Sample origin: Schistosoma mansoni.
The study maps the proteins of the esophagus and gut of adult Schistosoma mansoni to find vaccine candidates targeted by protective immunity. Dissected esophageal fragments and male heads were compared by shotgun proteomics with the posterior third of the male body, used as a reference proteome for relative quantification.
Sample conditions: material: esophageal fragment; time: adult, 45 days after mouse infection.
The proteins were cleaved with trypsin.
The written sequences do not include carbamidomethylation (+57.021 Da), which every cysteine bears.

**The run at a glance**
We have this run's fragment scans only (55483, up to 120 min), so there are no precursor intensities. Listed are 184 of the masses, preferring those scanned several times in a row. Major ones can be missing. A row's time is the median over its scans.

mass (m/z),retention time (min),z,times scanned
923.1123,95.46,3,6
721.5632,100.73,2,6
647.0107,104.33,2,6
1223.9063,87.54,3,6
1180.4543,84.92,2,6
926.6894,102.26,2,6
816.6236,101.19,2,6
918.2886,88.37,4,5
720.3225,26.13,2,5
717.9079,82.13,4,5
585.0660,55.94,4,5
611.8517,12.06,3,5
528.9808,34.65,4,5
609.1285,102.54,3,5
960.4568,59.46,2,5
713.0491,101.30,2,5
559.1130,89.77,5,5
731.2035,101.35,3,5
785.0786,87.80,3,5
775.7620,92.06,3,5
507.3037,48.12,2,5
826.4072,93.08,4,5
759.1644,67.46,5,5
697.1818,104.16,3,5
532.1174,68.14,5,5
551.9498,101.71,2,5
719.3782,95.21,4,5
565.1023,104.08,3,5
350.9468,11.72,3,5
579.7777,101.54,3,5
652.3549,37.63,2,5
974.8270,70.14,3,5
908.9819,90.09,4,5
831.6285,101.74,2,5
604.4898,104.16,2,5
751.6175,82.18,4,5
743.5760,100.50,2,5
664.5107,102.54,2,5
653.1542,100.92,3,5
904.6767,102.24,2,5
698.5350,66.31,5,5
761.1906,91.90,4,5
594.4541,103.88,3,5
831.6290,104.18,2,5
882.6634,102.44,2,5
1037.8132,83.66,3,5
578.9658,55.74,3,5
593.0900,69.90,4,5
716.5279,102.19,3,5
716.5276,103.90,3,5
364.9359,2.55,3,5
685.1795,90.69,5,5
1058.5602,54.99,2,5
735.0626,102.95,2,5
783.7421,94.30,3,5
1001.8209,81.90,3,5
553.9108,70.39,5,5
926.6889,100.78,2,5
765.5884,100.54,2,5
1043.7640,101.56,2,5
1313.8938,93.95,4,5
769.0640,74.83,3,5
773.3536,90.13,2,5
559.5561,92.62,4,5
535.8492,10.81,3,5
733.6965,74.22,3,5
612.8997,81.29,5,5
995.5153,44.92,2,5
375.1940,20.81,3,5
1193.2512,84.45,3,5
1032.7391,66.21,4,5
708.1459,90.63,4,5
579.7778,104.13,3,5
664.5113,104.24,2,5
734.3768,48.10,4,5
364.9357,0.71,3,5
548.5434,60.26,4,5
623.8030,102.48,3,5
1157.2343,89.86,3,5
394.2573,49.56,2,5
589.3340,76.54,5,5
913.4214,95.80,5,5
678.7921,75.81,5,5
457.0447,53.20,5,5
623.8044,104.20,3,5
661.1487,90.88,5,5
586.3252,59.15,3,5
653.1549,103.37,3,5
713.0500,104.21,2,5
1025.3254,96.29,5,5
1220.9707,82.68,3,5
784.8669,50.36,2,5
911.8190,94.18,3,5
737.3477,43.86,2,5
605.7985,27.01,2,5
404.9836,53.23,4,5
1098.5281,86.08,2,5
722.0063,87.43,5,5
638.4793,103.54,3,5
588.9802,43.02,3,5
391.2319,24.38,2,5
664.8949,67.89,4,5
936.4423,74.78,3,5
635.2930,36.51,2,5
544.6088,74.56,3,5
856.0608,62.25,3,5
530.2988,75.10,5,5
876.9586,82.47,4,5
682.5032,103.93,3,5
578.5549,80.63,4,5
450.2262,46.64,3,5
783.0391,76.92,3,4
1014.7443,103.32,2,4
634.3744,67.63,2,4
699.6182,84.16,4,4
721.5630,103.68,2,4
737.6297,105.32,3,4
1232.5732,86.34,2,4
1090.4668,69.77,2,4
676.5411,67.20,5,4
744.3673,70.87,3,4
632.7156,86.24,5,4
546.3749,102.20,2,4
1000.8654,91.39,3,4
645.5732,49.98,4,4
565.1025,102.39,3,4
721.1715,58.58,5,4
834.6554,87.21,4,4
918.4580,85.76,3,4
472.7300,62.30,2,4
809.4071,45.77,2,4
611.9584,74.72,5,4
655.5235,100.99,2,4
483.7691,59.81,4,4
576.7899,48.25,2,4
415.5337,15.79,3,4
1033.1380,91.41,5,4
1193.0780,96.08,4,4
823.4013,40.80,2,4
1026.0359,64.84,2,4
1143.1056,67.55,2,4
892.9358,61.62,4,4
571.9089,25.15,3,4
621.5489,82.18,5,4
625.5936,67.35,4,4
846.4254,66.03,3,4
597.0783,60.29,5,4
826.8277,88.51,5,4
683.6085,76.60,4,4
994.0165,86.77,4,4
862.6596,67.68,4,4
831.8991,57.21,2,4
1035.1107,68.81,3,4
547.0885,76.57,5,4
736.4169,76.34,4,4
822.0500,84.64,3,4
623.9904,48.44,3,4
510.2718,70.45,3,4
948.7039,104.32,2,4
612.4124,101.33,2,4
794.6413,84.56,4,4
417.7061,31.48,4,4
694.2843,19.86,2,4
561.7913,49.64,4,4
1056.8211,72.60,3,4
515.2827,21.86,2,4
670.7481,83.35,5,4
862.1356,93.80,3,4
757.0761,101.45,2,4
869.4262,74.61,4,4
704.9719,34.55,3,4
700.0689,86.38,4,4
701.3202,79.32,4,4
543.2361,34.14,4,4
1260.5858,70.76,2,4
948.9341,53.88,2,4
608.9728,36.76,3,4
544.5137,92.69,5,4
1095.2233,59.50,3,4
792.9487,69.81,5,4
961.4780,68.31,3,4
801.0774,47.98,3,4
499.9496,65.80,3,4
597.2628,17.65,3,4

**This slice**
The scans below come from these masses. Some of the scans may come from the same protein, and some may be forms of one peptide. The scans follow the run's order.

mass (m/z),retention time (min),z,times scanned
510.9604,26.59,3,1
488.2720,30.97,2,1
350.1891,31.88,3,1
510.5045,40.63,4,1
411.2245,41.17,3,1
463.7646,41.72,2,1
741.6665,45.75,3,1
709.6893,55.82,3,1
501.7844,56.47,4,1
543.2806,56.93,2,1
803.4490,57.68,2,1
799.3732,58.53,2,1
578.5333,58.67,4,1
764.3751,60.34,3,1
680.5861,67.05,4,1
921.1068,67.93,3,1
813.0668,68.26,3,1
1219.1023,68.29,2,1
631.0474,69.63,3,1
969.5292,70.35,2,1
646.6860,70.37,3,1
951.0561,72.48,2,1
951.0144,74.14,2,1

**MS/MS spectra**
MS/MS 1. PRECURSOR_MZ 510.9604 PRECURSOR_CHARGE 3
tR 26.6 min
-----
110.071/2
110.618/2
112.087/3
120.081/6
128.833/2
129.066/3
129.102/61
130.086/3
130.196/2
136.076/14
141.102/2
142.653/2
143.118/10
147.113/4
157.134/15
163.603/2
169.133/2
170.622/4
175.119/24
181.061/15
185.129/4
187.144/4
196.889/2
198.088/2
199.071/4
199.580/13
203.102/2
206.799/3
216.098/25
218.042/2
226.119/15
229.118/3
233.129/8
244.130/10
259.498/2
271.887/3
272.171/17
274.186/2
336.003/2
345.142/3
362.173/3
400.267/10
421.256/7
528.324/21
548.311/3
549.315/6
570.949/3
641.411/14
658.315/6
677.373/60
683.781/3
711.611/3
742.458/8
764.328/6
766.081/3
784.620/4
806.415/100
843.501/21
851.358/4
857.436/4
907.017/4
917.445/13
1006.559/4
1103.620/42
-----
Matches: {"IADKPYTTLQKPR": "99%"}
Source protein: Titin (A0A5K4F423)
Assignments:
| m/z | ion |
|---|---|
| 1103.62 | y_9+ |
| 175.12 | y_1+ |
| 843.50 | y_7+ |
| 528.32 | y_4+ |
| 272.17 | y_2+ |
| 157.13 | a_2+ |
| 136.08 | Imm-Y |
| 641.41 | y_5+ |
| 400.27 | y_3+ |
| 742.46 | y_6+ |
| 1006.56 | y_8+ |
| 185.13 | b_2+ |
| 362.17 | PYT internal |
| 112.09 | Imm-R-NH3 |

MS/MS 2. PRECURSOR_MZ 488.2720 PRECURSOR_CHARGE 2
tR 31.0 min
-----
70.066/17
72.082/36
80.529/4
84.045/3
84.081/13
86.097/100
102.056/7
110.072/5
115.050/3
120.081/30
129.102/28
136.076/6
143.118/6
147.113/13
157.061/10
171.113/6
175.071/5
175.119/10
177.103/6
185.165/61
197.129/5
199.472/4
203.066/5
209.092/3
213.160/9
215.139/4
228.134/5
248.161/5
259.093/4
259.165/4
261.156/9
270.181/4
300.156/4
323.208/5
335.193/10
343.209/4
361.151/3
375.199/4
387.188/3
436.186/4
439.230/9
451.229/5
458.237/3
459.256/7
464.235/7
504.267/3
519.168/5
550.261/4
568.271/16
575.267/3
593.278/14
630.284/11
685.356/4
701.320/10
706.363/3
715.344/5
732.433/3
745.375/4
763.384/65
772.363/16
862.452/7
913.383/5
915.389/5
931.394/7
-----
Matches: {"LVGIEESTK": "99%"}
Source protein: Titin (A0A5K4F423)
Assignments:
| m/z | ion |
|---|---|
| 86.10 | Imm-L/I |
| 763.38 | y_7+ |
| 185.17 | a_2+ |
| 72.08 | Imm-V |
| 129.10 | y_1-H2O+ |
| 593.28 | y_5+ |
| 147.11 | y_1+ |
| 84.08 | Imm-K-NH3 |
| 335.19 | y_3+ |
| 213.16 | b_2+ |
| 102.06 | Imm-E |
| 464.24 | y_4+ |
| 862.45 | y_8+ |
| 143.12 | GI-CO internal |
| 171.11 | GI internal |
| 248.16 | y_2+ |
| 270.18 | b_3+ |
| 300.16 | GIE internal |
| 259.09 | EE internal |
| 745.38 | y_7-H2O+ |
| 706.36 | y_6+ |
| 575.27 | y_5-H2O+ |
| 84.05 | Imm-E-H2O |

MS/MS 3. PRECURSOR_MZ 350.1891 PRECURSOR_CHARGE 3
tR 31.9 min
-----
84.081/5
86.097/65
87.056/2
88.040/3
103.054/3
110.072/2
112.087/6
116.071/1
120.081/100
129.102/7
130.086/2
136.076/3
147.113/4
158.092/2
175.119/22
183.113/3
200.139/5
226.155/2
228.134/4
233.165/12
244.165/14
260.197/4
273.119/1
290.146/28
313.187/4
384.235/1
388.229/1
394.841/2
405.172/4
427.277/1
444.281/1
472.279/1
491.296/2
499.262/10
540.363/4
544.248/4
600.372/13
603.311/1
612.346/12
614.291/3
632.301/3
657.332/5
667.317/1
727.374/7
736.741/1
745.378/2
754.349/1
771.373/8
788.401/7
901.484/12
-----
Matches: {"FINLRDDR": "90%"}
Source protein: Titin (A0A5K4F423)
Assignments:
| m/z | ion |
|---|---|
| 120.08 | Imm-F |
| 86.10 | Imm-L/I |
| 290.15 | y_2+ |
| 175.12 | y_1+ |
| 233.17 | a_2+ |
| 901.48 | y_7+ |
| 499.26 | NLRD internal |
| 771.37 | y_6-NH3+ |
| 788.40 | y_6+ |
| 112.09 | Imm-R-NH3 |
| 200.14 | IN-CO internal |
| 657.33 | y_5-NH3+ |
| 405.17 | y_3+ |
| 228.13 | IN internal |
| 544.25 | y_4-NH3+ |
| 88.04 | Imm-D |
| 87.06 | Imm-N |
| 158.09 | y_1-NH3+ |
| 273.12 | y_2-NH3+ |
| 384.24 | NLR internal |

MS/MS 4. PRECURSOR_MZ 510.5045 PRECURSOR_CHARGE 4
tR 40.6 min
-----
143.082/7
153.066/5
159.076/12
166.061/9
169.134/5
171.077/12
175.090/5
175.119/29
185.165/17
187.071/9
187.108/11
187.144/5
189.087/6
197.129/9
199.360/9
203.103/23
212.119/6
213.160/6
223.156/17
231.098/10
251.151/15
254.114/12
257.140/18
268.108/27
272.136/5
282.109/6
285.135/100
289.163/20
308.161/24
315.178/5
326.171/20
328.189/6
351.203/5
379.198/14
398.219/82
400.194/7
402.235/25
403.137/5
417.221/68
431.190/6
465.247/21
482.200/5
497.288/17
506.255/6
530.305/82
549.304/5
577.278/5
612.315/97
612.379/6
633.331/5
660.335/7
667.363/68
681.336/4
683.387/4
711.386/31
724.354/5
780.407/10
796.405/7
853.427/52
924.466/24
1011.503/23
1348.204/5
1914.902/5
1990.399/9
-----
Matches: {"FHLVDVSTESAGEHIQNR": "99%"}
Source protein: Titin (A0A5K4F423)
Assignments:
| m/z | ion |
|---|---|
| 285.14 | b_2+ |
| 612.32 | b_5+ |
| 530.31 | y_4+ |
| 398.22 | b_3+ |
| 667.36 | y_5+ |
| 417.22 | y_3+ |
| 853.43 | y_7+ |
| 711.39 | b_6+ |
| 175.12 | y_1+ |
| 924.47 | y_8+ |
| 203.10 | TE-CO internal |
| 1011.50 | y_9+ |
| 465.25 | HLVD internal |
| 289.16 | y_2+ |
| 257.14 | a_2+ |
| 185.17 | LV-CO internal |
| 497.29 | b_4+ |
| 223.16 | HL-CO internal |
| 251.15 | HL internal |
| 159.08 | SA internal |
| 171.08 | ST-H2O internal |
| 187.11 | VS internal |
| 231.10 | TE internal |
| 780.41 | b_7-H2O+ |
| 187.07 | GE internal |
| 796.41 | y_6+ |
| 400.19 | y_3-NH3+ |
| 506.26 | y_9++ |
| 328.19 | LVD internal |
| 189.09 | ST internal |
| 213.16 | LV internal |
| 272.14 | y_2-NH3+ |
| 683.39 | a_6+ |

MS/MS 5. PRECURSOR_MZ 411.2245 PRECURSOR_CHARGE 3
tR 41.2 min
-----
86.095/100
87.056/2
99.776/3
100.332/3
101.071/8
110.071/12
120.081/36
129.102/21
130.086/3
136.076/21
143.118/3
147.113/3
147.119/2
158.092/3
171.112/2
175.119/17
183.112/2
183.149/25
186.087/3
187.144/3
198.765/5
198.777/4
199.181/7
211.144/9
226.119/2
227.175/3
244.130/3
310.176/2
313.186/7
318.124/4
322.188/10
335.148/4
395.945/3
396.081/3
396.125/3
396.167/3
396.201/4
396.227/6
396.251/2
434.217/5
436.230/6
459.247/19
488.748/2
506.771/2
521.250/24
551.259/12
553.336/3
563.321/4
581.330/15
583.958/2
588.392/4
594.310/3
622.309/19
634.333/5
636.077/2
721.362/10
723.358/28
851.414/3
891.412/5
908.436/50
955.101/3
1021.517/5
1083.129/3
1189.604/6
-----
Matches: {"LPLGQTYHFR": "99%"}
Source protein: Titin (A0A5K4F423)
Assignments:
| m/z | ion |
|---|---|
| 86.10 | Imm-L/I |
| 908.44 | y_7+ |
| 120.08 | Imm-F |
| 723.36 | y_5+ |
| 183.15 | a_2+ |
| 136.08 | Imm-Y |
| 459.25 | y_3+ |
| 622.31 | y_4+ |
| 175.12 | y_1+ |
| 110.07 | Imm-H |
| 322.19 | y_2+ |
| 211.14 | b_2+ |
| 101.07 | Imm-Q |
| 396.23 | PLGQ internal |
| 1021.52 | y_8+ |
| 891.41 | y_7-NH3+ |
| 143.12 | LG-CO internal |
| 851.41 | y_6+ |
| 158.09 | y_1-NH3+ |
| 186.09 | GQ internal |
| 171.11 | LG internal |

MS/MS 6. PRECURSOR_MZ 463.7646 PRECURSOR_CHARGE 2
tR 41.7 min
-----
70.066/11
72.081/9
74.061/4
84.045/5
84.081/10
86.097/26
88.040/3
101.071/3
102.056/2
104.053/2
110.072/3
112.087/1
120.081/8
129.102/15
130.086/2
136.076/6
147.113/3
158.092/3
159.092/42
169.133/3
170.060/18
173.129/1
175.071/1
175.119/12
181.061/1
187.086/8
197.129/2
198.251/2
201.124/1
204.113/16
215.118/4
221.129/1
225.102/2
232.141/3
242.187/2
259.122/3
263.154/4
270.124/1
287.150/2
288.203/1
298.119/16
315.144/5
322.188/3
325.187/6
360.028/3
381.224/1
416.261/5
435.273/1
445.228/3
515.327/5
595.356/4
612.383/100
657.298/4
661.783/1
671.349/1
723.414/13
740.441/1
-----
Matches: {"WQPVQLR": "99%"}
Source protein: Titin (A0A5K4F423)
Assignments:
| m/z | ion |
|---|---|
| 612.38 | y_5+ |
| 159.09 | Imm-W |
| 86.10 | Imm-L/I |
| 298.12 | b_2-NH3+ |
| 723.41 | y_6-NH3+ |
| 175.12 | y_1+ |
| 70.07 | Imm-P |
| 72.08 | Imm-V |
| 325.19 | QPV internal |
| 84.05 | Imm-Q-NH3 |
| 315.14 | b_2+ |
| 515.33 | y_4+ |
| 416.26 | y_3+ |
| 595.36 | y_5-NH3+ |
| 101.07 | Imm-Q |
| 169.13 | PV-CO internal |
| 158.09 | y_1-NH3+ |
| 197.13 | PV internal |
| 287.15 | a_2+ |
| 112.09 | Imm-R-NH3 |
| 740.44 | y_6+ |
| 288.20 | y_2+ |

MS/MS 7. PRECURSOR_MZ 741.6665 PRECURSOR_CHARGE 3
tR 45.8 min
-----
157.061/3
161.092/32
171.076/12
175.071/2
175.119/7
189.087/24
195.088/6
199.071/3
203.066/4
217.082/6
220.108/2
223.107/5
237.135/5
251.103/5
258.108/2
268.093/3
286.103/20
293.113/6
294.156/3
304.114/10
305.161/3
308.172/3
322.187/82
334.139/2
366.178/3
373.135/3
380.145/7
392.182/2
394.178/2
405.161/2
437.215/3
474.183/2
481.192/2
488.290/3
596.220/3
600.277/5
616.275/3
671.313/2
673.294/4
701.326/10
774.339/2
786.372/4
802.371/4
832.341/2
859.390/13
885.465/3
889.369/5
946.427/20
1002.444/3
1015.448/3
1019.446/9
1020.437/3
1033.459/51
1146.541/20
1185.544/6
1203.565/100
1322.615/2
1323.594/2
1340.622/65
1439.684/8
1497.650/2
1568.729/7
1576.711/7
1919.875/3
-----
Matches: {"TSDTSYEVHGLSSGTTYDFR": "99%"}
Source protein: Titin (A0A5K4F423)
Assignments:
| m/z | ion |
|---|---|
| 1203.57 | y_11+ |
| 322.19 | y_2+ |
| 1340.62 | y_12+ |
| 1033.46 | y_9+ |
| 161.09 | a_2+ |
| 189.09 | b_2+ |
| 1146.54 | y_10+ |
| 286.10 | b_3-H2O+ |
| 946.43 | y_8+ |
| 859.39 | y_7+ |
| 171.08 | b_2-H2O+ |
| 701.33 | y_5+ |
| 304.11 | b_3+ |
| 1439.68 | y_13+ |
| 175.12 | y_1+ |
| 380.15 | SYE internal |
| 1568.73 | y_14+ |
| 195.09 | HG internal |
| 293.11 | YE internal |
| 217.08 | DT internal |
| 1185.54 | y_11-H2O+ |
| 600.28 | y_4+ |
| 251.10 | SY internal |
| 237.14 | VH internal |
| 223.11 | SY-CO internal |
| 802.37 | y_6+ |
| 203.07 | SD internal |
| 1015.45 | y_9-H2O+ |
| 437.22 | y_3+ |
| 1919.88 | y_17+ |
| 199.07 | DT-H2O internal |
| 366.18 | EVH internal |
| 308.17 | HGL internal |
| 294.16 | VHG internal |
| 305.16 | y_2-NH3+ |
| 157.06 | SS-H2O internal |
| 405.16 | b_4+ |
| 1322.62 | y_12-H2O+ |
| 392.18 | YEV internal |
| 474.18 | b_5-H2O+ |
| 481.19 | TSYE internal |
| 1323.59 | y_12-NH3+ |
| 175.07 | SS internal |

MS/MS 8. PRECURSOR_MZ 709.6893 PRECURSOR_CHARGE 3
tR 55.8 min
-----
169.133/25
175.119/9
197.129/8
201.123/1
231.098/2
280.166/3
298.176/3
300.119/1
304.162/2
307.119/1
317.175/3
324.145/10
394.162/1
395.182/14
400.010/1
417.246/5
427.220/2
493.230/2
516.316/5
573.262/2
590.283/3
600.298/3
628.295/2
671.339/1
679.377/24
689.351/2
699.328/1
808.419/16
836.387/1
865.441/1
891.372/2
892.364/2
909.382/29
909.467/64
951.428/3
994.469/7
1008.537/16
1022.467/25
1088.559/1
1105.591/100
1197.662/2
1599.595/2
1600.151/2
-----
Matches: {"WHAPSDTGGLPVTEYVIER": "99%"}
Source protein: Titin (A0A5K4F423)
Assignments:
| m/z | ion |
|---|---|
| 1105.59 | y_9+ |
| 909.47 | y_7+ |
| 909.38 | b_9+ |
| 1022.47 | b_10+ |
| 169.13 | PV-CO internal |
| 679.38 | y_5+ |
| 1008.54 | y_8+ |
| 808.42 | y_6+ |
| 395.18 | b_3+ |
| 324.15 | b_2+ |
| 175.12 | y_1+ |
| 197.13 | PV internal |
| 994.47 | a_10+ |
| 516.32 | y_4+ |
| 417.25 | y_3+ |
| 298.18 | PVT internal |
| 590.28 | PVTEY internal |
| 280.17 | PVT-H2O internal |
| 231.10 | TE internal |
| 689.35 | PVTEYV internal |
| 427.22 | PVTE internal |
| 493.23 | VTEY internal |
| 891.37 | b_9-H2O+ |
| 304.16 | y_2+ |
| 300.12 | PSD internal |
| 1088.56 | y_9-NH3+ |
| 394.16 | TEY internal |
| 201.12 | VT internal |

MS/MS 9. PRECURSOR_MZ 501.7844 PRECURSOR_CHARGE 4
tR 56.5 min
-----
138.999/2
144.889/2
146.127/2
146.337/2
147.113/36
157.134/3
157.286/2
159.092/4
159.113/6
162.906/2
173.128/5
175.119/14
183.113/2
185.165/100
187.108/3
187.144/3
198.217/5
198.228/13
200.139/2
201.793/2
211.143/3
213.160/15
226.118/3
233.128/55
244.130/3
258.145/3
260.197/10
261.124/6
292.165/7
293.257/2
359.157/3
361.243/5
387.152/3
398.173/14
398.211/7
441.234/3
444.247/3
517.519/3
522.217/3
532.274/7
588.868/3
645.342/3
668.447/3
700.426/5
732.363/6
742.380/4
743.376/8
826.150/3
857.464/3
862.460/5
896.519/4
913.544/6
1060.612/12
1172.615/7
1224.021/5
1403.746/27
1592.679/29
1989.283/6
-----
Matches: {"VIPYKDDLFGRPLETLK": "99%"}
Source protein: Titin (A0A5K4F423)
Assignments:
| m/z | ion |
|---|---|
| 185.17 | a_2+ |
| 233.13 | PY-CO internal |
| 147.11 | y_1+ |
| 1403.75 | y_12+ |
| 213.16 | b_2+ |
| 1060.61 | y_9+ |
| 260.20 | y_2+ |
| 292.17 | YK internal |
| 261.12 | PY internal |
| 913.54 | y_8+ |
| 700.43 | y_6+ |
| 361.24 | y_3+ |
| 896.52 | y_8-NH3+ |
| 441.23 | PLET internal |
| 359.16 | KDD internal |
| 522.22 | YKDD internal |
| 244.13 | KD internal |
| 211.14 | IP internal |

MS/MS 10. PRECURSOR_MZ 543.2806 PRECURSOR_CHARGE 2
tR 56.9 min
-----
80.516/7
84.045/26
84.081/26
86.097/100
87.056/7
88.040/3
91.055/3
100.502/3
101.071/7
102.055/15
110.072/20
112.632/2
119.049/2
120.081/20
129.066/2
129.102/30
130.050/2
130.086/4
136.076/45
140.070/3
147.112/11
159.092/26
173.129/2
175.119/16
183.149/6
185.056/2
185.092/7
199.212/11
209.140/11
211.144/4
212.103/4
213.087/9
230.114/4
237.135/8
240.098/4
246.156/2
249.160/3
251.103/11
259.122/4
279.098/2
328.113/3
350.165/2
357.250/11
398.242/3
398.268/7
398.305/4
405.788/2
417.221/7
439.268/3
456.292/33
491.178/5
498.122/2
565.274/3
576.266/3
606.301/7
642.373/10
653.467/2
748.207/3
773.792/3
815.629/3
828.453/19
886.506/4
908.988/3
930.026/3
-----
Matches: {"QEWWPIAR": "99%"}
Source protein: Titin (A0A5K4F423)
Assignments:
| m/z | ion |
|---|---|
| 86.10 | Imm-L/I |
| 456.29 | y_4+ |
| 84.05 | Imm-E-H2O |
| 159.09 | Imm-W |
| 828.45 | y_6+ |
| 175.12 | y_1+ |
| 102.06 | Imm-E |
| 642.37 | y_5+ |
| 101.07 | a_1+ |
| 240.10 | b_2-H2O+ |
| 230.11 | a_2+ |
| 439.27 | y_4-NH3+ |
| 246.16 | y_2+ |

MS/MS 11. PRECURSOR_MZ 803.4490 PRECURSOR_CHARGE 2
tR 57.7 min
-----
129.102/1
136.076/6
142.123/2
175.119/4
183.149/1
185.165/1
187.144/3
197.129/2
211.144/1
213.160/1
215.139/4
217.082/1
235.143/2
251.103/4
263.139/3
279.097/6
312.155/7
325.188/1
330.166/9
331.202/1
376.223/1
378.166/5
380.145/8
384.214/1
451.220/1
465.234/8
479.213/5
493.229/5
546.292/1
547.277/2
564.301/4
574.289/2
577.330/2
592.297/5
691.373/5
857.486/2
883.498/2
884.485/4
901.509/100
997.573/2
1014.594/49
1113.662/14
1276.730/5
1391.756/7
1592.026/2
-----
Matches: {"LTDYVLPINSTTIR": "99%"}
Source protein: Titin (A0A5K4F423)
Assignments:
| m/z | ion |
|---|---|
| 901.51 | y_8+ |
| 1014.59 | y_9+ |
| 1113.66 | y_10+ |
| 330.17 | b_3+ |
| 380.15 | TDY internal |
| 465.23 | a_4+ |
| 1391.76 | y_12+ |
| 312.16 | b_3-H2O+ |
| 279.10 | DY internal |
| 136.08 | Imm-Y |
| 378.17 | DYV internal |
| 479.21 | TDYV internal |
| 592.30 | b_5+ |
| 493.23 | b_4+ |
| 1276.73 | y_11+ |
| 691.37 | y_6+ |
| 215.14 | b_2+ |
| 884.49 | y_8-NH3+ |
| 251.10 | DY-CO internal |
| 175.12 | y_1+ |
| 564.30 | a_5+ |
| 263.14 | YV internal |
| 187.14 | a_2+ |
| 883.50 | y_8-H2O+ |
| 574.29 | b_5-H2O+ |
| 577.33 | y_5+ |
| 197.13 | b_2-H2O+ |
| 235.14 | YV-CO internal |
| 997.57 | y_9-NH3+ |
| 211.14 | LP internal |
| 376.22 | YVL internal |
| 217.08 | TD internal |
| 183.15 | LP-CO internal |
| 185.17 | VL-CO internal |
| 213.16 | VL internal |
| 325.19 | PIN internal |

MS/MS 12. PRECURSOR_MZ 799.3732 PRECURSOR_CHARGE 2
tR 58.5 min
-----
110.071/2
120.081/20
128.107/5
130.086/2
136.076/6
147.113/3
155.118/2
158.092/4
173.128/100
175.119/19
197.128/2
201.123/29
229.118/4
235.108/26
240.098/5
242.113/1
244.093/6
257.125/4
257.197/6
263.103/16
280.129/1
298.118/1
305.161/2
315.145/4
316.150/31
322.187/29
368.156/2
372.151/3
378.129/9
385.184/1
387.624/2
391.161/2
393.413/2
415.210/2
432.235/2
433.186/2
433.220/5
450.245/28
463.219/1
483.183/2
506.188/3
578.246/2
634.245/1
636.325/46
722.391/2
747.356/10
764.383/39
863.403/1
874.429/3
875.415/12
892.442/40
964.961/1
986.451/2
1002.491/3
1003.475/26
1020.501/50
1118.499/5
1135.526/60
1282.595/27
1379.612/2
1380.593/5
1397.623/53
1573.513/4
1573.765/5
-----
Matches: {"SIDFDQQQWQFR": "99%"}
Source protein: Titin (A0A5K4F423)
Assignments:
| m/z | ion |
|---|---|
| 173.13 | a_2+ |
| 1135.53 | y_8+ |
| 1397.62 | y_10+ |
| 1020.50 | y_7+ |
| 636.33 | y_4+ |
| 892.44 | y_6+ |
| 764.38 | y_5+ |
| 316.15 | b_3+ |
| 201.12 | b_2+ |
| 322.19 | y_2+ |
| 450.25 | y_3+ |
| 1282.60 | y_9+ |
| 1003.48 | y_7-NH3+ |
| 235.11 | DF-CO internal |
| 120.08 | Imm-F |
| 175.12 | y_1+ |
| 263.10 | DF internal |
| 875.42 | y_6-NH3+ |
| 747.36 | y_5-NH3+ |
| 378.13 | DFD internal |
| 244.09 | DQ internal |
| 433.22 | y_3-NH3+ |
| 1118.50 | y_8-NH3+ |
| 1380.59 | y_10-NH3+ |
| 229.12 | ID internal |
| 315.15 | QW internal |
| 257.13 | QQ internal |
| 158.09 | y_1-NH3+ |
| 506.19 | DFDQ internal |
| 372.15 | DQQ internal |
| 305.16 | y_2-NH3+ |
| 391.16 | FDQ internal |
| 432.24 | y_3-H2O+ |
| 1379.61 | y_10-H2O+ |
| 578.25 | b_5+ |
| 385.18 | QQQ internal |
| 463.22 | b_4+ |

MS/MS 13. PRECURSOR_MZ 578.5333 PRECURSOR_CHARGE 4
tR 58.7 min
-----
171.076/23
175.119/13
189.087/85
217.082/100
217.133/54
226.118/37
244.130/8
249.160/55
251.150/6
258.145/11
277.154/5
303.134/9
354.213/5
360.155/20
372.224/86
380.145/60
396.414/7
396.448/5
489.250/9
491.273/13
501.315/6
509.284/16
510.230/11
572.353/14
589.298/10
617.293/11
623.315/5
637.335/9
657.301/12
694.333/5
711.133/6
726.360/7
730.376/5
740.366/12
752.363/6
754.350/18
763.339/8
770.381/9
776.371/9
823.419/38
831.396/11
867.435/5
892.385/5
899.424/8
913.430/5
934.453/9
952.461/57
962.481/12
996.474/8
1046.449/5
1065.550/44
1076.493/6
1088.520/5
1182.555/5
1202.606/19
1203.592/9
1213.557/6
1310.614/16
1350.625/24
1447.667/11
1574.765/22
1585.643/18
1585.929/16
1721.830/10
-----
Matches: {"SEYLPFDSGLHLEWQHPQK": "99%"}
Source protein: Titin (A0A5K4F423)
Assignments:
| m/z | ion |
|---|---|
| 217.08 | b_2+ |
| 372.22 | y_3+ |
| 189.09 | a_2+ |
| 380.15 | b_3+ |
| 952.46 | y_7+ |
| 249.16 | YL-CO internal |
| 1065.55 | y_8+ |
| 823.42 | y_6+ |
| 226.12 | PQ internal |
| 1574.77 | y_13+ |
| 360.16 | PFD internal |
| 1202.61 | y_9+ |
| 509.28 | y_4+ |
| 491.27 | y_4-H2O+ |
| 258.15 | y_2-NH3+ |
| 617.29 | PFDSGL internal |
| 1721.83 | y_14+ |
| 637.34 | y_5+ |
| 934.45 | y_7-H2O+ |
| 251.15 | LH internal |
| 730.38 | y_12++ |
| 354.21 | y_3-H2O+ |
| 277.15 | YL internal |

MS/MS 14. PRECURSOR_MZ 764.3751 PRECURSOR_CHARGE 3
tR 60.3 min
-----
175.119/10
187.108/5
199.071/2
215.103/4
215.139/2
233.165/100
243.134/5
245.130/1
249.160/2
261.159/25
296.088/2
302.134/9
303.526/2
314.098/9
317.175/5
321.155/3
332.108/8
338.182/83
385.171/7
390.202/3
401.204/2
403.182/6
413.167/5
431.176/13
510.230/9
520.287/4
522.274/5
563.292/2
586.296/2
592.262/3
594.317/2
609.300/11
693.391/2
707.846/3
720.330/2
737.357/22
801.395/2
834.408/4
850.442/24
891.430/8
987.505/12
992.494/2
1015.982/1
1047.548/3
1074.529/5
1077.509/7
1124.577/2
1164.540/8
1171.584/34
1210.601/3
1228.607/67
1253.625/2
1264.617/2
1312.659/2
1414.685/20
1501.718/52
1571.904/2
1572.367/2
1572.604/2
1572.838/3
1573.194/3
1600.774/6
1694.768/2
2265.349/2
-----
Matches: {"FIESDVVSWGPSHLQVGDYR": "99%"}
Source protein: Titin (A0A5K4F423)
Assignments:
| m/z | ion |
|---|---|
| 233.17 | a_2+ |
| 338.18 | y_2+ |
| 1228.61 | y_11+ |
| 1501.72 | y_13+ |
| 1171.58 | y_10+ |
| 261.16 | b_2+ |
| 850.44 | y_7+ |
| 737.36 | y_6+ |
| 1414.69 | y_12+ |
| 431.18 | ESDV internal |
| 987.51 | y_8+ |
| 609.30 | y_5+ |
| 175.12 | y_1+ |
| 314.10 | ESD-H2O internal |
| 510.23 | y_4+ |
| 302.13 | SDV internal |
| 332.11 | ESD internal |
| 1600.77 | y_14+ |
| 243.13 | IE internal |
| 187.11 | VS internal |
| 1074.53 | y_9+ |
| 215.10 | DV internal |
| 321.16 | y_2-NH3+ |
| 390.20 | b_3+ |
| 592.26 | b_5+ |
| 707.85 | y_12++ |
| 1210.60 | y_11-H2O+ |
| 720.33 | y_6-NH3+ |
| 563.29 | PSHLQ internal |
| 215.14 | IE-CO internal |
| 401.20 | SDVV internal |
| 586.30 | y_10++ |
| 1015.98 | y_18++ |

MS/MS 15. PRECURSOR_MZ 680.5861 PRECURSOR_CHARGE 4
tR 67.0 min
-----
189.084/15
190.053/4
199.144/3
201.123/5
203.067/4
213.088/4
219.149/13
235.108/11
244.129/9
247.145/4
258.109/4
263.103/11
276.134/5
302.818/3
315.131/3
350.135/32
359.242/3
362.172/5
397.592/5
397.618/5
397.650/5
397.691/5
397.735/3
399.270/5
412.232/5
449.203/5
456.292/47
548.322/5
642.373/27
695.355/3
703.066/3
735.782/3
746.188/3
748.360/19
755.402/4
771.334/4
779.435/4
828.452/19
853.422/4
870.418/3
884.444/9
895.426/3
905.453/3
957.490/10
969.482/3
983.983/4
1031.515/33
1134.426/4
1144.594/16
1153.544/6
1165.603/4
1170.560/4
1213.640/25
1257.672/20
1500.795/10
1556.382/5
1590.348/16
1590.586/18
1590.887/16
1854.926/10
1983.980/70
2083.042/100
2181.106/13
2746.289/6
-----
Relative to scan 10, this peptide measures about 1633.77 Da heavier. The peaks in common include scan 10's y_4+, y_5+ and y_6+.
Matches: {"STSDFVVESWRPDKQEWWPIAR": "99%"}
Source protein: Titin (A0A5K4F423)
Assignments:
| m/z | ion |
|---|---|
| 2083.04 | y_16+ |
| 1983.98 | y_15+ |
| 456.29 | y_4+ |
| 350.14 | SDF internal |
| 642.37 | y_5+ |
| 1213.64 | y_9+ |
| 828.45 | y_6+ |
| 189.08 | b_2+ |
| 219.15 | FV-CO internal |
| 263.10 | DF internal |
| 235.11 | DF-CO internal |
| 957.49 | y_7+ |
| 1854.93 | y_14+ |
| 244.13 | DK internal |
| 884.44 | y_13++ |
| 362.17 | DFV internal |
| 449.20 | SDFV internal |
| 247.15 | FV internal |
| 258.11 | b_3-H2O+ |
| 203.07 | SD internal |
| 983.98 | y_15-NH3++ |
| 213.09 | PD internal |
| 359.24 | y_3+ |
| 199.14 | VV internal |
Probably co-isolated: LAENISGVILFEETLHQK, 3+, precursor 681.04. Ions: y_3+ 412.23, y_6+ 755.40, y_8+ 1031.52, y_9+ 1144.59, y_10+ 1257.67, y_13+ 1500.80

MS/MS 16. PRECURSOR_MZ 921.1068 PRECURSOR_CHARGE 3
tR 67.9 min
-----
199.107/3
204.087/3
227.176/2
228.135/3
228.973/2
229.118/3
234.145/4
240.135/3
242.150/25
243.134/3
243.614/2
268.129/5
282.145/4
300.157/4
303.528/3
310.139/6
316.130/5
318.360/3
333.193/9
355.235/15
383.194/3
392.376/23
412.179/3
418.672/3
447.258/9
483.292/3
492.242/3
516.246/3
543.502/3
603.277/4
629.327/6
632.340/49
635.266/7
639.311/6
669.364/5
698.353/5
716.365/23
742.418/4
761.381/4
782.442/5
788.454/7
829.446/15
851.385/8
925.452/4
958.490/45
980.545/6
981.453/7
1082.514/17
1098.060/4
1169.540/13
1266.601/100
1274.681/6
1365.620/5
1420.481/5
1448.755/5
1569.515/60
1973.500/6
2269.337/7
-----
Matches: {"SPPTGYILEYCTLPSTGYEPTTWK": "99%"}
Source protein: Titin (A0A5K4F423)
Assignments:
| m/z | ion |
|---|---|
| 1266.60 | y_11+ |
| 632.34 | y_5+ |
| 958.49 | b_9+ |
| 716.37 | b_7+ |
| 1082.51 | y_9+ |
| 829.45 | b_8+ |
| 1169.54 | y_10+ |
| 333.19 | y_2+ |
| 447.26 | GYIL internal |
| 635.27 | PSTGYE internal |
| 629.33 | PPTGYI internal |
| 698.35 | b_7-H2O+ |
| 761.38 | y_6+ |
| 603.28 | b_6+ |
| 282.15 | b_3+ |
| 300.16 | PTT internal |
| 516.25 | PPTGY internal |
| 199.11 | PT internal |
| 383.19 | b_4+ |
| 243.13 | LE internal |
| 227.18 | IL internal |

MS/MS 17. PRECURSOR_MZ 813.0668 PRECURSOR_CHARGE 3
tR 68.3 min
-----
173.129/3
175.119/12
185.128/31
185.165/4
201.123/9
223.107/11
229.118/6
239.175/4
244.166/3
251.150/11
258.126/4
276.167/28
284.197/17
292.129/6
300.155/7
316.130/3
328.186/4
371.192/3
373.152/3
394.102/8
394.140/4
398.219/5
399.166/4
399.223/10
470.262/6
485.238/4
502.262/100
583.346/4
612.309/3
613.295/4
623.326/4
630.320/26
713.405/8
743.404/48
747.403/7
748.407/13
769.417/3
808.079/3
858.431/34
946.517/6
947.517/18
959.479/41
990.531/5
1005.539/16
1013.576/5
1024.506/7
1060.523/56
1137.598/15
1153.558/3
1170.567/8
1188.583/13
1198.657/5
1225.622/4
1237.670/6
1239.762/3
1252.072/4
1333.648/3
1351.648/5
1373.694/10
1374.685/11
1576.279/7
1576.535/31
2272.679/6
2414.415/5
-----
Matches: {"LAVLDAWETSYQTTDLQPETR": "99%"}
Source protein: Titin (A0A5K4F423)
Assignments:
| m/z | ion |
|---|---|
| 502.26 | y_4+ |
| 1060.52 | y_9+ |
| 743.40 | y_6+ |
| 959.48 | y_8+ |
| 858.43 | y_7+ |
| 185.13 | b_2+ |
| 276.17 | y_2+ |
| 630.32 | y_5+ |
| 284.20 | b_3+ |
| 1188.58 | y_10+ |
| 175.12 | y_1+ |
| 399.22 | AVLD internal |
| 201.12 | LD-CO internal |
| 1170.57 | y_10-H2O+ |
| 300.16 | LDA internal |
| 229.12 | LD internal |
| 292.13 | YQ internal |
| 1351.65 | y_11+ |
| 583.35 | b_6+ |
| 613.30 | y_5-NH3+ |
| 328.19 | VLD internal |
| 485.24 | y_4-NH3+ |
| 258.13 | AW internal |
| 1333.65 | y_11-H2O+ |
| 1153.56 | y_20-H2O++ |
| 769.42 | b_7+ |
| 373.15 | DAW internal |
| 612.31 | y_5-H2O+ |
| 316.13 | WE internal |

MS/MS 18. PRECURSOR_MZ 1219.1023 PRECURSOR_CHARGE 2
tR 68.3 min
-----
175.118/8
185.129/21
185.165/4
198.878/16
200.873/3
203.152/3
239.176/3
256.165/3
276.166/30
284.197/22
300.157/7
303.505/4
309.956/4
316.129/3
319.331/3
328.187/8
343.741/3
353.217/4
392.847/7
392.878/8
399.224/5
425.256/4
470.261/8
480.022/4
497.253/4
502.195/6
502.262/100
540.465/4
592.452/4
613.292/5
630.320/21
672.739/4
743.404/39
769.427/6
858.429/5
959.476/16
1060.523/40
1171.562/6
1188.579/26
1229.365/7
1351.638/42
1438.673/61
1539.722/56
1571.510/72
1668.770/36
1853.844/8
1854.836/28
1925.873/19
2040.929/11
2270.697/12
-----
The same neutral mass as scan 17, at another charge and at about the same time. Recurring here: scan 17's y_4+, y_5+, y_6+, y_7+, y_8+, y_9+, y_10+ and y_11+.
Matches: {"LAVLDAWETSYQTTDLQPETR": "99%"}
Source protein: Titin (A0A5K4F423)
Assignments:
| m/z | ion |
|---|---|
| 502.26 | y_4+ |
| 1438.67 | y_12+ |
| 1539.72 | y_13+ |
| 1351.64 | y_11+ |
| 1060.52 | y_9+ |
| 743.40 | y_6+ |
| 1668.77 | y_14+ |
| 276.17 | y_2+ |
| 1854.84 | y_15+ |
| 1188.58 | y_10+ |
| 284.20 | b_3+ |
| 630.32 | y_5+ |
| 185.13 | b_2+ |
| 1925.87 | y_16+ |
| 959.48 | y_8+ |
| 2040.93 | y_17+ |
| 328.19 | VLD internal |
| 175.12 | y_1+ |
| 300.16 | LDA internal |
| 1171.56 | y_10-NH3+ |
| 769.43 | b_7+ |
| 502.20 | DAWE internal |
| 858.43 | y_7+ |
| 613.29 | y_5-NH3+ |
| 399.22 | AVLD internal |
| 316.13 | WE internal |

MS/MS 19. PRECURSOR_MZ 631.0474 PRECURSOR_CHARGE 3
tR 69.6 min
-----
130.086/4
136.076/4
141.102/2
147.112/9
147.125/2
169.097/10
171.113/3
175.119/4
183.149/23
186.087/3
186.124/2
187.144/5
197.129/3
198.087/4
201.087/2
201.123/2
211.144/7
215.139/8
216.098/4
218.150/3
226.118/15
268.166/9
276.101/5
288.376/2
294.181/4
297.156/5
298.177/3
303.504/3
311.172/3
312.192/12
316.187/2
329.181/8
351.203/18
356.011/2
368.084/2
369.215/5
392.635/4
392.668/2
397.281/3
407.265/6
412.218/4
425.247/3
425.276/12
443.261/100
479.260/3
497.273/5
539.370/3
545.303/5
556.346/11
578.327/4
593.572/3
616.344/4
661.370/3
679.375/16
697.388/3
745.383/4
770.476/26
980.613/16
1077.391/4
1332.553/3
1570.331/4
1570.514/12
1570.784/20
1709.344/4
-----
Matches: {"QSLPAVTITPITLIPQAK": "99%"}
Source protein: Titin (A0A5K4F423)
Assignments:
| m/z | ion |
|---|---|
| 443.26 | y_4+ |
| 770.48 | y_7+ |
| 183.15 | LP-CO internal |
| 679.38 | b_7-H2O+ |
| 980.61 | y_9+ |
| 226.12 | PQ internal |
| 312.19 | ITP internal |
| 425.28 | ITPI internal |
| 556.35 | y_5+ |
| 169.10 | PA internal |
| 147.11 | y_1+ |
| 268.17 | PAV internal |
| 215.14 | TI internal |
| 329.18 | b_3+ |
| 211.14 | LP internal |
| 369.22 | SLPA internal |
| 297.16 | PQA internal |
| 187.14 | TI-CO internal |
| 497.27 | b_5+ |
| 294.18 | ITP-H2O internal |
| 578.33 | b_6-H2O+ |
| 198.09 | b_2-H2O+ |
| 130.09 | y_1-NH3+ |
| 216.10 | b_2+ |
| 697.39 | b_7+ |
| 197.13 | TI-H2O internal |
| 218.15 | y_2+ |
| 298.18 | SLP internal |
| 425.25 | y_4-H2O+ |
| 311.17 | b_3-H2O+ |
| 479.26 | b_5-H2O+ |
| 171.11 | AV internal |
| 201.12 | y_2-NH3+ |
| 141.10 | PA-CO internal |
| 316.19 | TIT internal |

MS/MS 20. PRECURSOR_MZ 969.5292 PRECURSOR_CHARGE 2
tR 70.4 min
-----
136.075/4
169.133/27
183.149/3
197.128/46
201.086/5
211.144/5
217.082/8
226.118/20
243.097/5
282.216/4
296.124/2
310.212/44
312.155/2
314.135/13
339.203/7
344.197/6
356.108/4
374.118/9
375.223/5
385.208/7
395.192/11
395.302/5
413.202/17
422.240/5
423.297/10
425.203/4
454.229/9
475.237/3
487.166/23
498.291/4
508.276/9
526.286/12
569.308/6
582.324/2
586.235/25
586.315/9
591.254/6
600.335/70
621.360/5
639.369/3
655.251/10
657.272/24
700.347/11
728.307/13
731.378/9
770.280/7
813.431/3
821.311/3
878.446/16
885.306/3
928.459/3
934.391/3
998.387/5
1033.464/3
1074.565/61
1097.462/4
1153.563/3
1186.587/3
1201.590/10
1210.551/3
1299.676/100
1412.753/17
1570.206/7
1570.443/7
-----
Matches: {"SEPVILPQPVFMPQLDK": "90%"}
Source protein: Titin (A0A5K4F423)
Assignments:
| m/z | ion |
|---|---|
| 1299.68 | y_11+ |
| 600.34 | y_5+ |
| 1074.57 | y_9+ |
| 197.13 | PV internal |
| 310.21 | PVI internal |
| 169.13 | PV-CO internal |
| 226.12 | PQ internal |
| 413.20 | b_4+ |
| 1412.75 | y_12+ |
| 878.45 | y_7+ |
| 314.14 | b_3+ |
| 526.29 | b_5+ |
| 700.35 | PQPVFM internal |
| 395.19 | b_4-H2O+ |
| 423.30 | PVIL internal |
| 508.28 | b_5-H2O+ |
| 454.23 | PQLD internal |
| 731.38 | y_6+ |
| 217.08 | b_2+ |
| 385.21 | a_4+ |
| 339.20 | LPQ internal |
| 344.20 | PVF internal |
| 569.31 | PQPVF internal |
| 375.22 | y_3+ |
| 621.36 | b_6-H2O+ |
| 211.14 | LP internal |
| 422.24 | PQPV internal |
| 498.29 | a_5+ |
| 639.37 | b_6+ |
| 475.24 | PVFM internal |
| 183.15 | LP-CO internal |
| 582.32 | y_5-H2O+ |
| 296.12 | b_3-H2O+ |

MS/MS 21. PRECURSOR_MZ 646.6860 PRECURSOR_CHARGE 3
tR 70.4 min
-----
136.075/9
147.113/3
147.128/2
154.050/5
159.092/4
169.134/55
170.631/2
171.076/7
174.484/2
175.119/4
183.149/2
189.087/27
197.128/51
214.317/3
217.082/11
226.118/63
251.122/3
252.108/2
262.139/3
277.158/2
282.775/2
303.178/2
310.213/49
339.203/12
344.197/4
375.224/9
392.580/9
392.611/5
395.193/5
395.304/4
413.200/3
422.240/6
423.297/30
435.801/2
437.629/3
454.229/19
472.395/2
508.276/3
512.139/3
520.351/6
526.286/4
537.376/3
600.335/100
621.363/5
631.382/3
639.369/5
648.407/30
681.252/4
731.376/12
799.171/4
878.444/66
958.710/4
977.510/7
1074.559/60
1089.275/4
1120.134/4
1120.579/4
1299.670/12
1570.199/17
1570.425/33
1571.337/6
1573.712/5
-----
The same neutral mass as scan 20, in a different charge state and at about the same time. Recurring here: scan 20's b_5+, b_6+, y_3+, y_5+, y_6+, y_7+, y_9+ and y_11+.
Matches: {"SEPVILPQPVFMPQLDK": "99%"}
Source protein: Titin (A0A5K4F423)
Assignments:
| m/z | ion |
|---|---|
| 600.34 | y_5+ |
| 878.44 | y_7+ |
| 226.12 | PQ internal |
| 1074.56 | y_9+ |
| 169.13 | PV-CO internal |
| 197.13 | PV internal |
| 310.21 | PVI internal |
| 648.41 | PVILPQ internal |
| 423.30 | PVIL internal |
| 189.09 | a_2+ |
| 454.23 | PQLD internal |
| 339.20 | LPQ internal |
| 731.38 | y_6+ |
| 1299.67 | y_11+ |
| 217.08 | b_2+ |
| 375.22 | y_3+ |
| 977.51 | y_8+ |
| 520.35 | PVILP internal |
| 422.24 | PQPV internal |
| 395.19 | b_4-H2O+ |
| 621.36 | b_6-H2O+ |
| 639.37 | b_6+ |
| 344.20 | PVF internal |
| 526.29 | b_5+ |
| 262.14 | y_2+ |
| 508.28 | b_5-H2O+ |
| 147.11 | y_1+ |
| 413.20 | b_4+ |

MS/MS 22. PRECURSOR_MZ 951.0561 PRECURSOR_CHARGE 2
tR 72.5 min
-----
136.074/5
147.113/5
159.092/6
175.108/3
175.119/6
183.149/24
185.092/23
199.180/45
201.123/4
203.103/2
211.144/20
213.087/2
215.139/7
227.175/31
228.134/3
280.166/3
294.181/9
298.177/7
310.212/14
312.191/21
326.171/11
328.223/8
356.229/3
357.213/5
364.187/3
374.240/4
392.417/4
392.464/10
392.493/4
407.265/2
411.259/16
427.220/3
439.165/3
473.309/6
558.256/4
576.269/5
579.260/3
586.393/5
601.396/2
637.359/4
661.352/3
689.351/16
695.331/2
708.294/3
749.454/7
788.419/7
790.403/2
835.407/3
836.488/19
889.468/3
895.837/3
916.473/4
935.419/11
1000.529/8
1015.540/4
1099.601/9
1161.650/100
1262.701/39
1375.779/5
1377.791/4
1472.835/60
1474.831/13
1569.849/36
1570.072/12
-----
Matches: {"LITTPITPDISYLVQVK": "99%"}
Source protein: Titin (A0A5K4F423)
Assignments:
| m/z | ion |
|---|---|
| 1161.65 | y_10+ |
| 1472.84 | y_13+ |
| 199.18 | a_2+ |
| 1262.70 | y_11+ |
| 227.18 | b_2+ |
| 183.15 | PI-CO internal |
| 185.09 | PD-CO internal |
| 312.19 | TPI internal |
| 211.14 | PI internal |
| 836.49 | y_7+ |
| 689.35 | PDISYL internal |
| 411.26 | b_4-H2O+ |
| 310.21 | b_3-H2O+ |
| 326.17 | PDI internal |
| 294.18 | TPI-H2O internal |
| 328.22 | b_3+ |
| 215.14 | IT internal |
| 749.45 | y_6+ |
| 473.31 | y_4+ |
| 136.07 | Imm-Y |
| 357.21 | y_3-NH3+ |
| 147.11 | y_1+ |
| 1375.78 | y_12+ |
| 576.27 | PDISY internal |
| 586.39 | y_5+ |
| 374.24 | y_3+ |
| 637.36 | PITPDI internal |
| 201.12 | IS internal |
| 364.19 | ISY internal |
| 356.23 | y_3-H2O+ |
| 228.13 | VQ internal |
| 175.11 | TT-CO internal |
| 427.22 | ITPD internal |
| 213.09 | PD internal |
| 203.10 | TT internal |

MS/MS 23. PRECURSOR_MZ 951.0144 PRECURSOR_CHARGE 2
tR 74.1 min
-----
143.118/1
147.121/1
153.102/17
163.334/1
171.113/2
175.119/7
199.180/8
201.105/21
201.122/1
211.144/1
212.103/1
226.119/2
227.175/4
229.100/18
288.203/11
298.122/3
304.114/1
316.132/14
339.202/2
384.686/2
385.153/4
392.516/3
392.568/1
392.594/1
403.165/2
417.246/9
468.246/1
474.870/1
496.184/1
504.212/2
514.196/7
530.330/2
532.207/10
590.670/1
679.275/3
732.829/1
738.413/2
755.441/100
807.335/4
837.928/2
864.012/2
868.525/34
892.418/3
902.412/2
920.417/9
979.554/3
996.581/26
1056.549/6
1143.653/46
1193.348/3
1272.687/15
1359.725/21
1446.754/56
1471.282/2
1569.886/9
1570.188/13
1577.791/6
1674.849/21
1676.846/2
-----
Matches: {"LLPMSSEFQLPQIELR": "99%"}
Source protein: Titin (A0A5K4F423)
Assignments:
| m/z | ion |
|---|---|
| 755.44 | y_6+ |
| 1446.75 | y_12+ |
| 1143.65 | y_9+ |
| 868.53 | y_7+ |
| 996.58 | y_8+ |
| 201.11 | PM-CO internal |
| 1674.85 | y_14+ |
| 1359.73 | y_11+ |
| 229.10 | PM internal |
| 1272.69 | y_10+ |
| 316.13 | PMS internal |
| 288.20 | y_2+ |
| 532.21 | PMSSE internal |
| 417.25 | y_3+ |
| 199.18 | a_2+ |
| 175.12 | y_1+ |
| 1577.79 | y_13+ |
| 227.18 | b_2+ |
| 979.55 | y_8-NH3+ |
| 679.28 | PMSSEF internal |
| 298.12 | PMS-H2O internal |
| 403.17 | PMSS internal |
| 226.12 | PQ internal |
| 530.33 | y_4+ |
| 738.41 | y_6-NH3+ |
| 339.20 | QLP internal |
| 837.93 | y_14++ |
| 304.11 | SSE internal |
| 468.25 | PQIE internal |
| 211.14 | LP internal |

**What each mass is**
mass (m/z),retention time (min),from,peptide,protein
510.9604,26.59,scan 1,IADKPYTTLQKPR,Titin (A0A5K4F423)
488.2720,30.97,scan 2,LVGIEESTK,Titin (A0A5K4F423)
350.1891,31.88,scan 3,FINLRDDR,Titin (A0A5K4F423)
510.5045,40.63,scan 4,FHLVDVSTESAGEHIQNR,Titin (A0A5K4F423)
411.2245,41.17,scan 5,LPLGQTYHFR,Titin (A0A5K4F423)
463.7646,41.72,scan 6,WQPVQLR,Titin (A0A5K4F423)
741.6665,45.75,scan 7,TSDTSYEVHGLSSGTTYDFR,Titin (A0A5K4F423)
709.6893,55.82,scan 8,WHAPSDTGGLPVTEYVIER,Titin (A0A5K4F423)
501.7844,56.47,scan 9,VIPYKDDLFGRPLETLK,Titin (A0A5K4F423)
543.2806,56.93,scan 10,QEWWPIAR,Titin (A0A5K4F423)
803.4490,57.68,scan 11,LTDYVLPINSTTIR,Titin (A0A5K4F423)
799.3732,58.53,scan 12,SIDFDQQQWQFR,Titin (A0A5K4F423)
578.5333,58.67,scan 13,SEYLPFDSGLHLEWQHPQK,Titin (A0A5K4F423)
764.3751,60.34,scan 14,FIESDVVSWGPSHLQVGDYR,Titin (A0A5K4F423)
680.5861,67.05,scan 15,STSDFVVESWRPDKQEWWPIAR,Titin (A0A5K4F423)
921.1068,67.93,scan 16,SPPTGYILEYCTLPSTGYEPTTWK,Titin (A0A5K4F423)
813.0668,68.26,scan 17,LAVLDAWETSYQTTDLQPETR,Titin (A0A5K4F423)
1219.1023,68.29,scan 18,LAVLDAWETSYQTTDLQPETR,Titin (A0A5K4F423)
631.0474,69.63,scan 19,QSLPAVTITPITLIPQAK,Titin (A0A5K4F423)
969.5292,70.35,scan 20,SEPVILPQPVFMPQLDK,Titin (A0A5K4F423)
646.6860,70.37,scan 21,SEPVILPQPVFMPQLDK,Titin (A0A5K4F423)
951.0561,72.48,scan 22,LITTPITPDISYLVQVK,Titin (A0A5K4F423)
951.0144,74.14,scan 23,LLPMSSEFQLPQIELR,Titin (A0A5K4F423)

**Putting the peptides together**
- Scans 1, 2, 3, 4, 5, 6, 7, 8, 9, 10, 11, 12, 13, 14, 15, 16, 17, 18, 19, 20, 21, 22 and 23: 21 peptides of Titin (A0A5K4F423). These scans cover residues 5842-5860, 5954-5972, 6091-6106, 6127-6143, 6210-6229, 6257-6274, 6294-6315, 6336-6345, 6355-6371, 6418-6441, 6443-6463, 6599-6615, 6656-6662, 6699-6712, 6834-6862, 6994-7005, 7014-7031, 7037-7044 and 7242-7254 of its 8564 residues.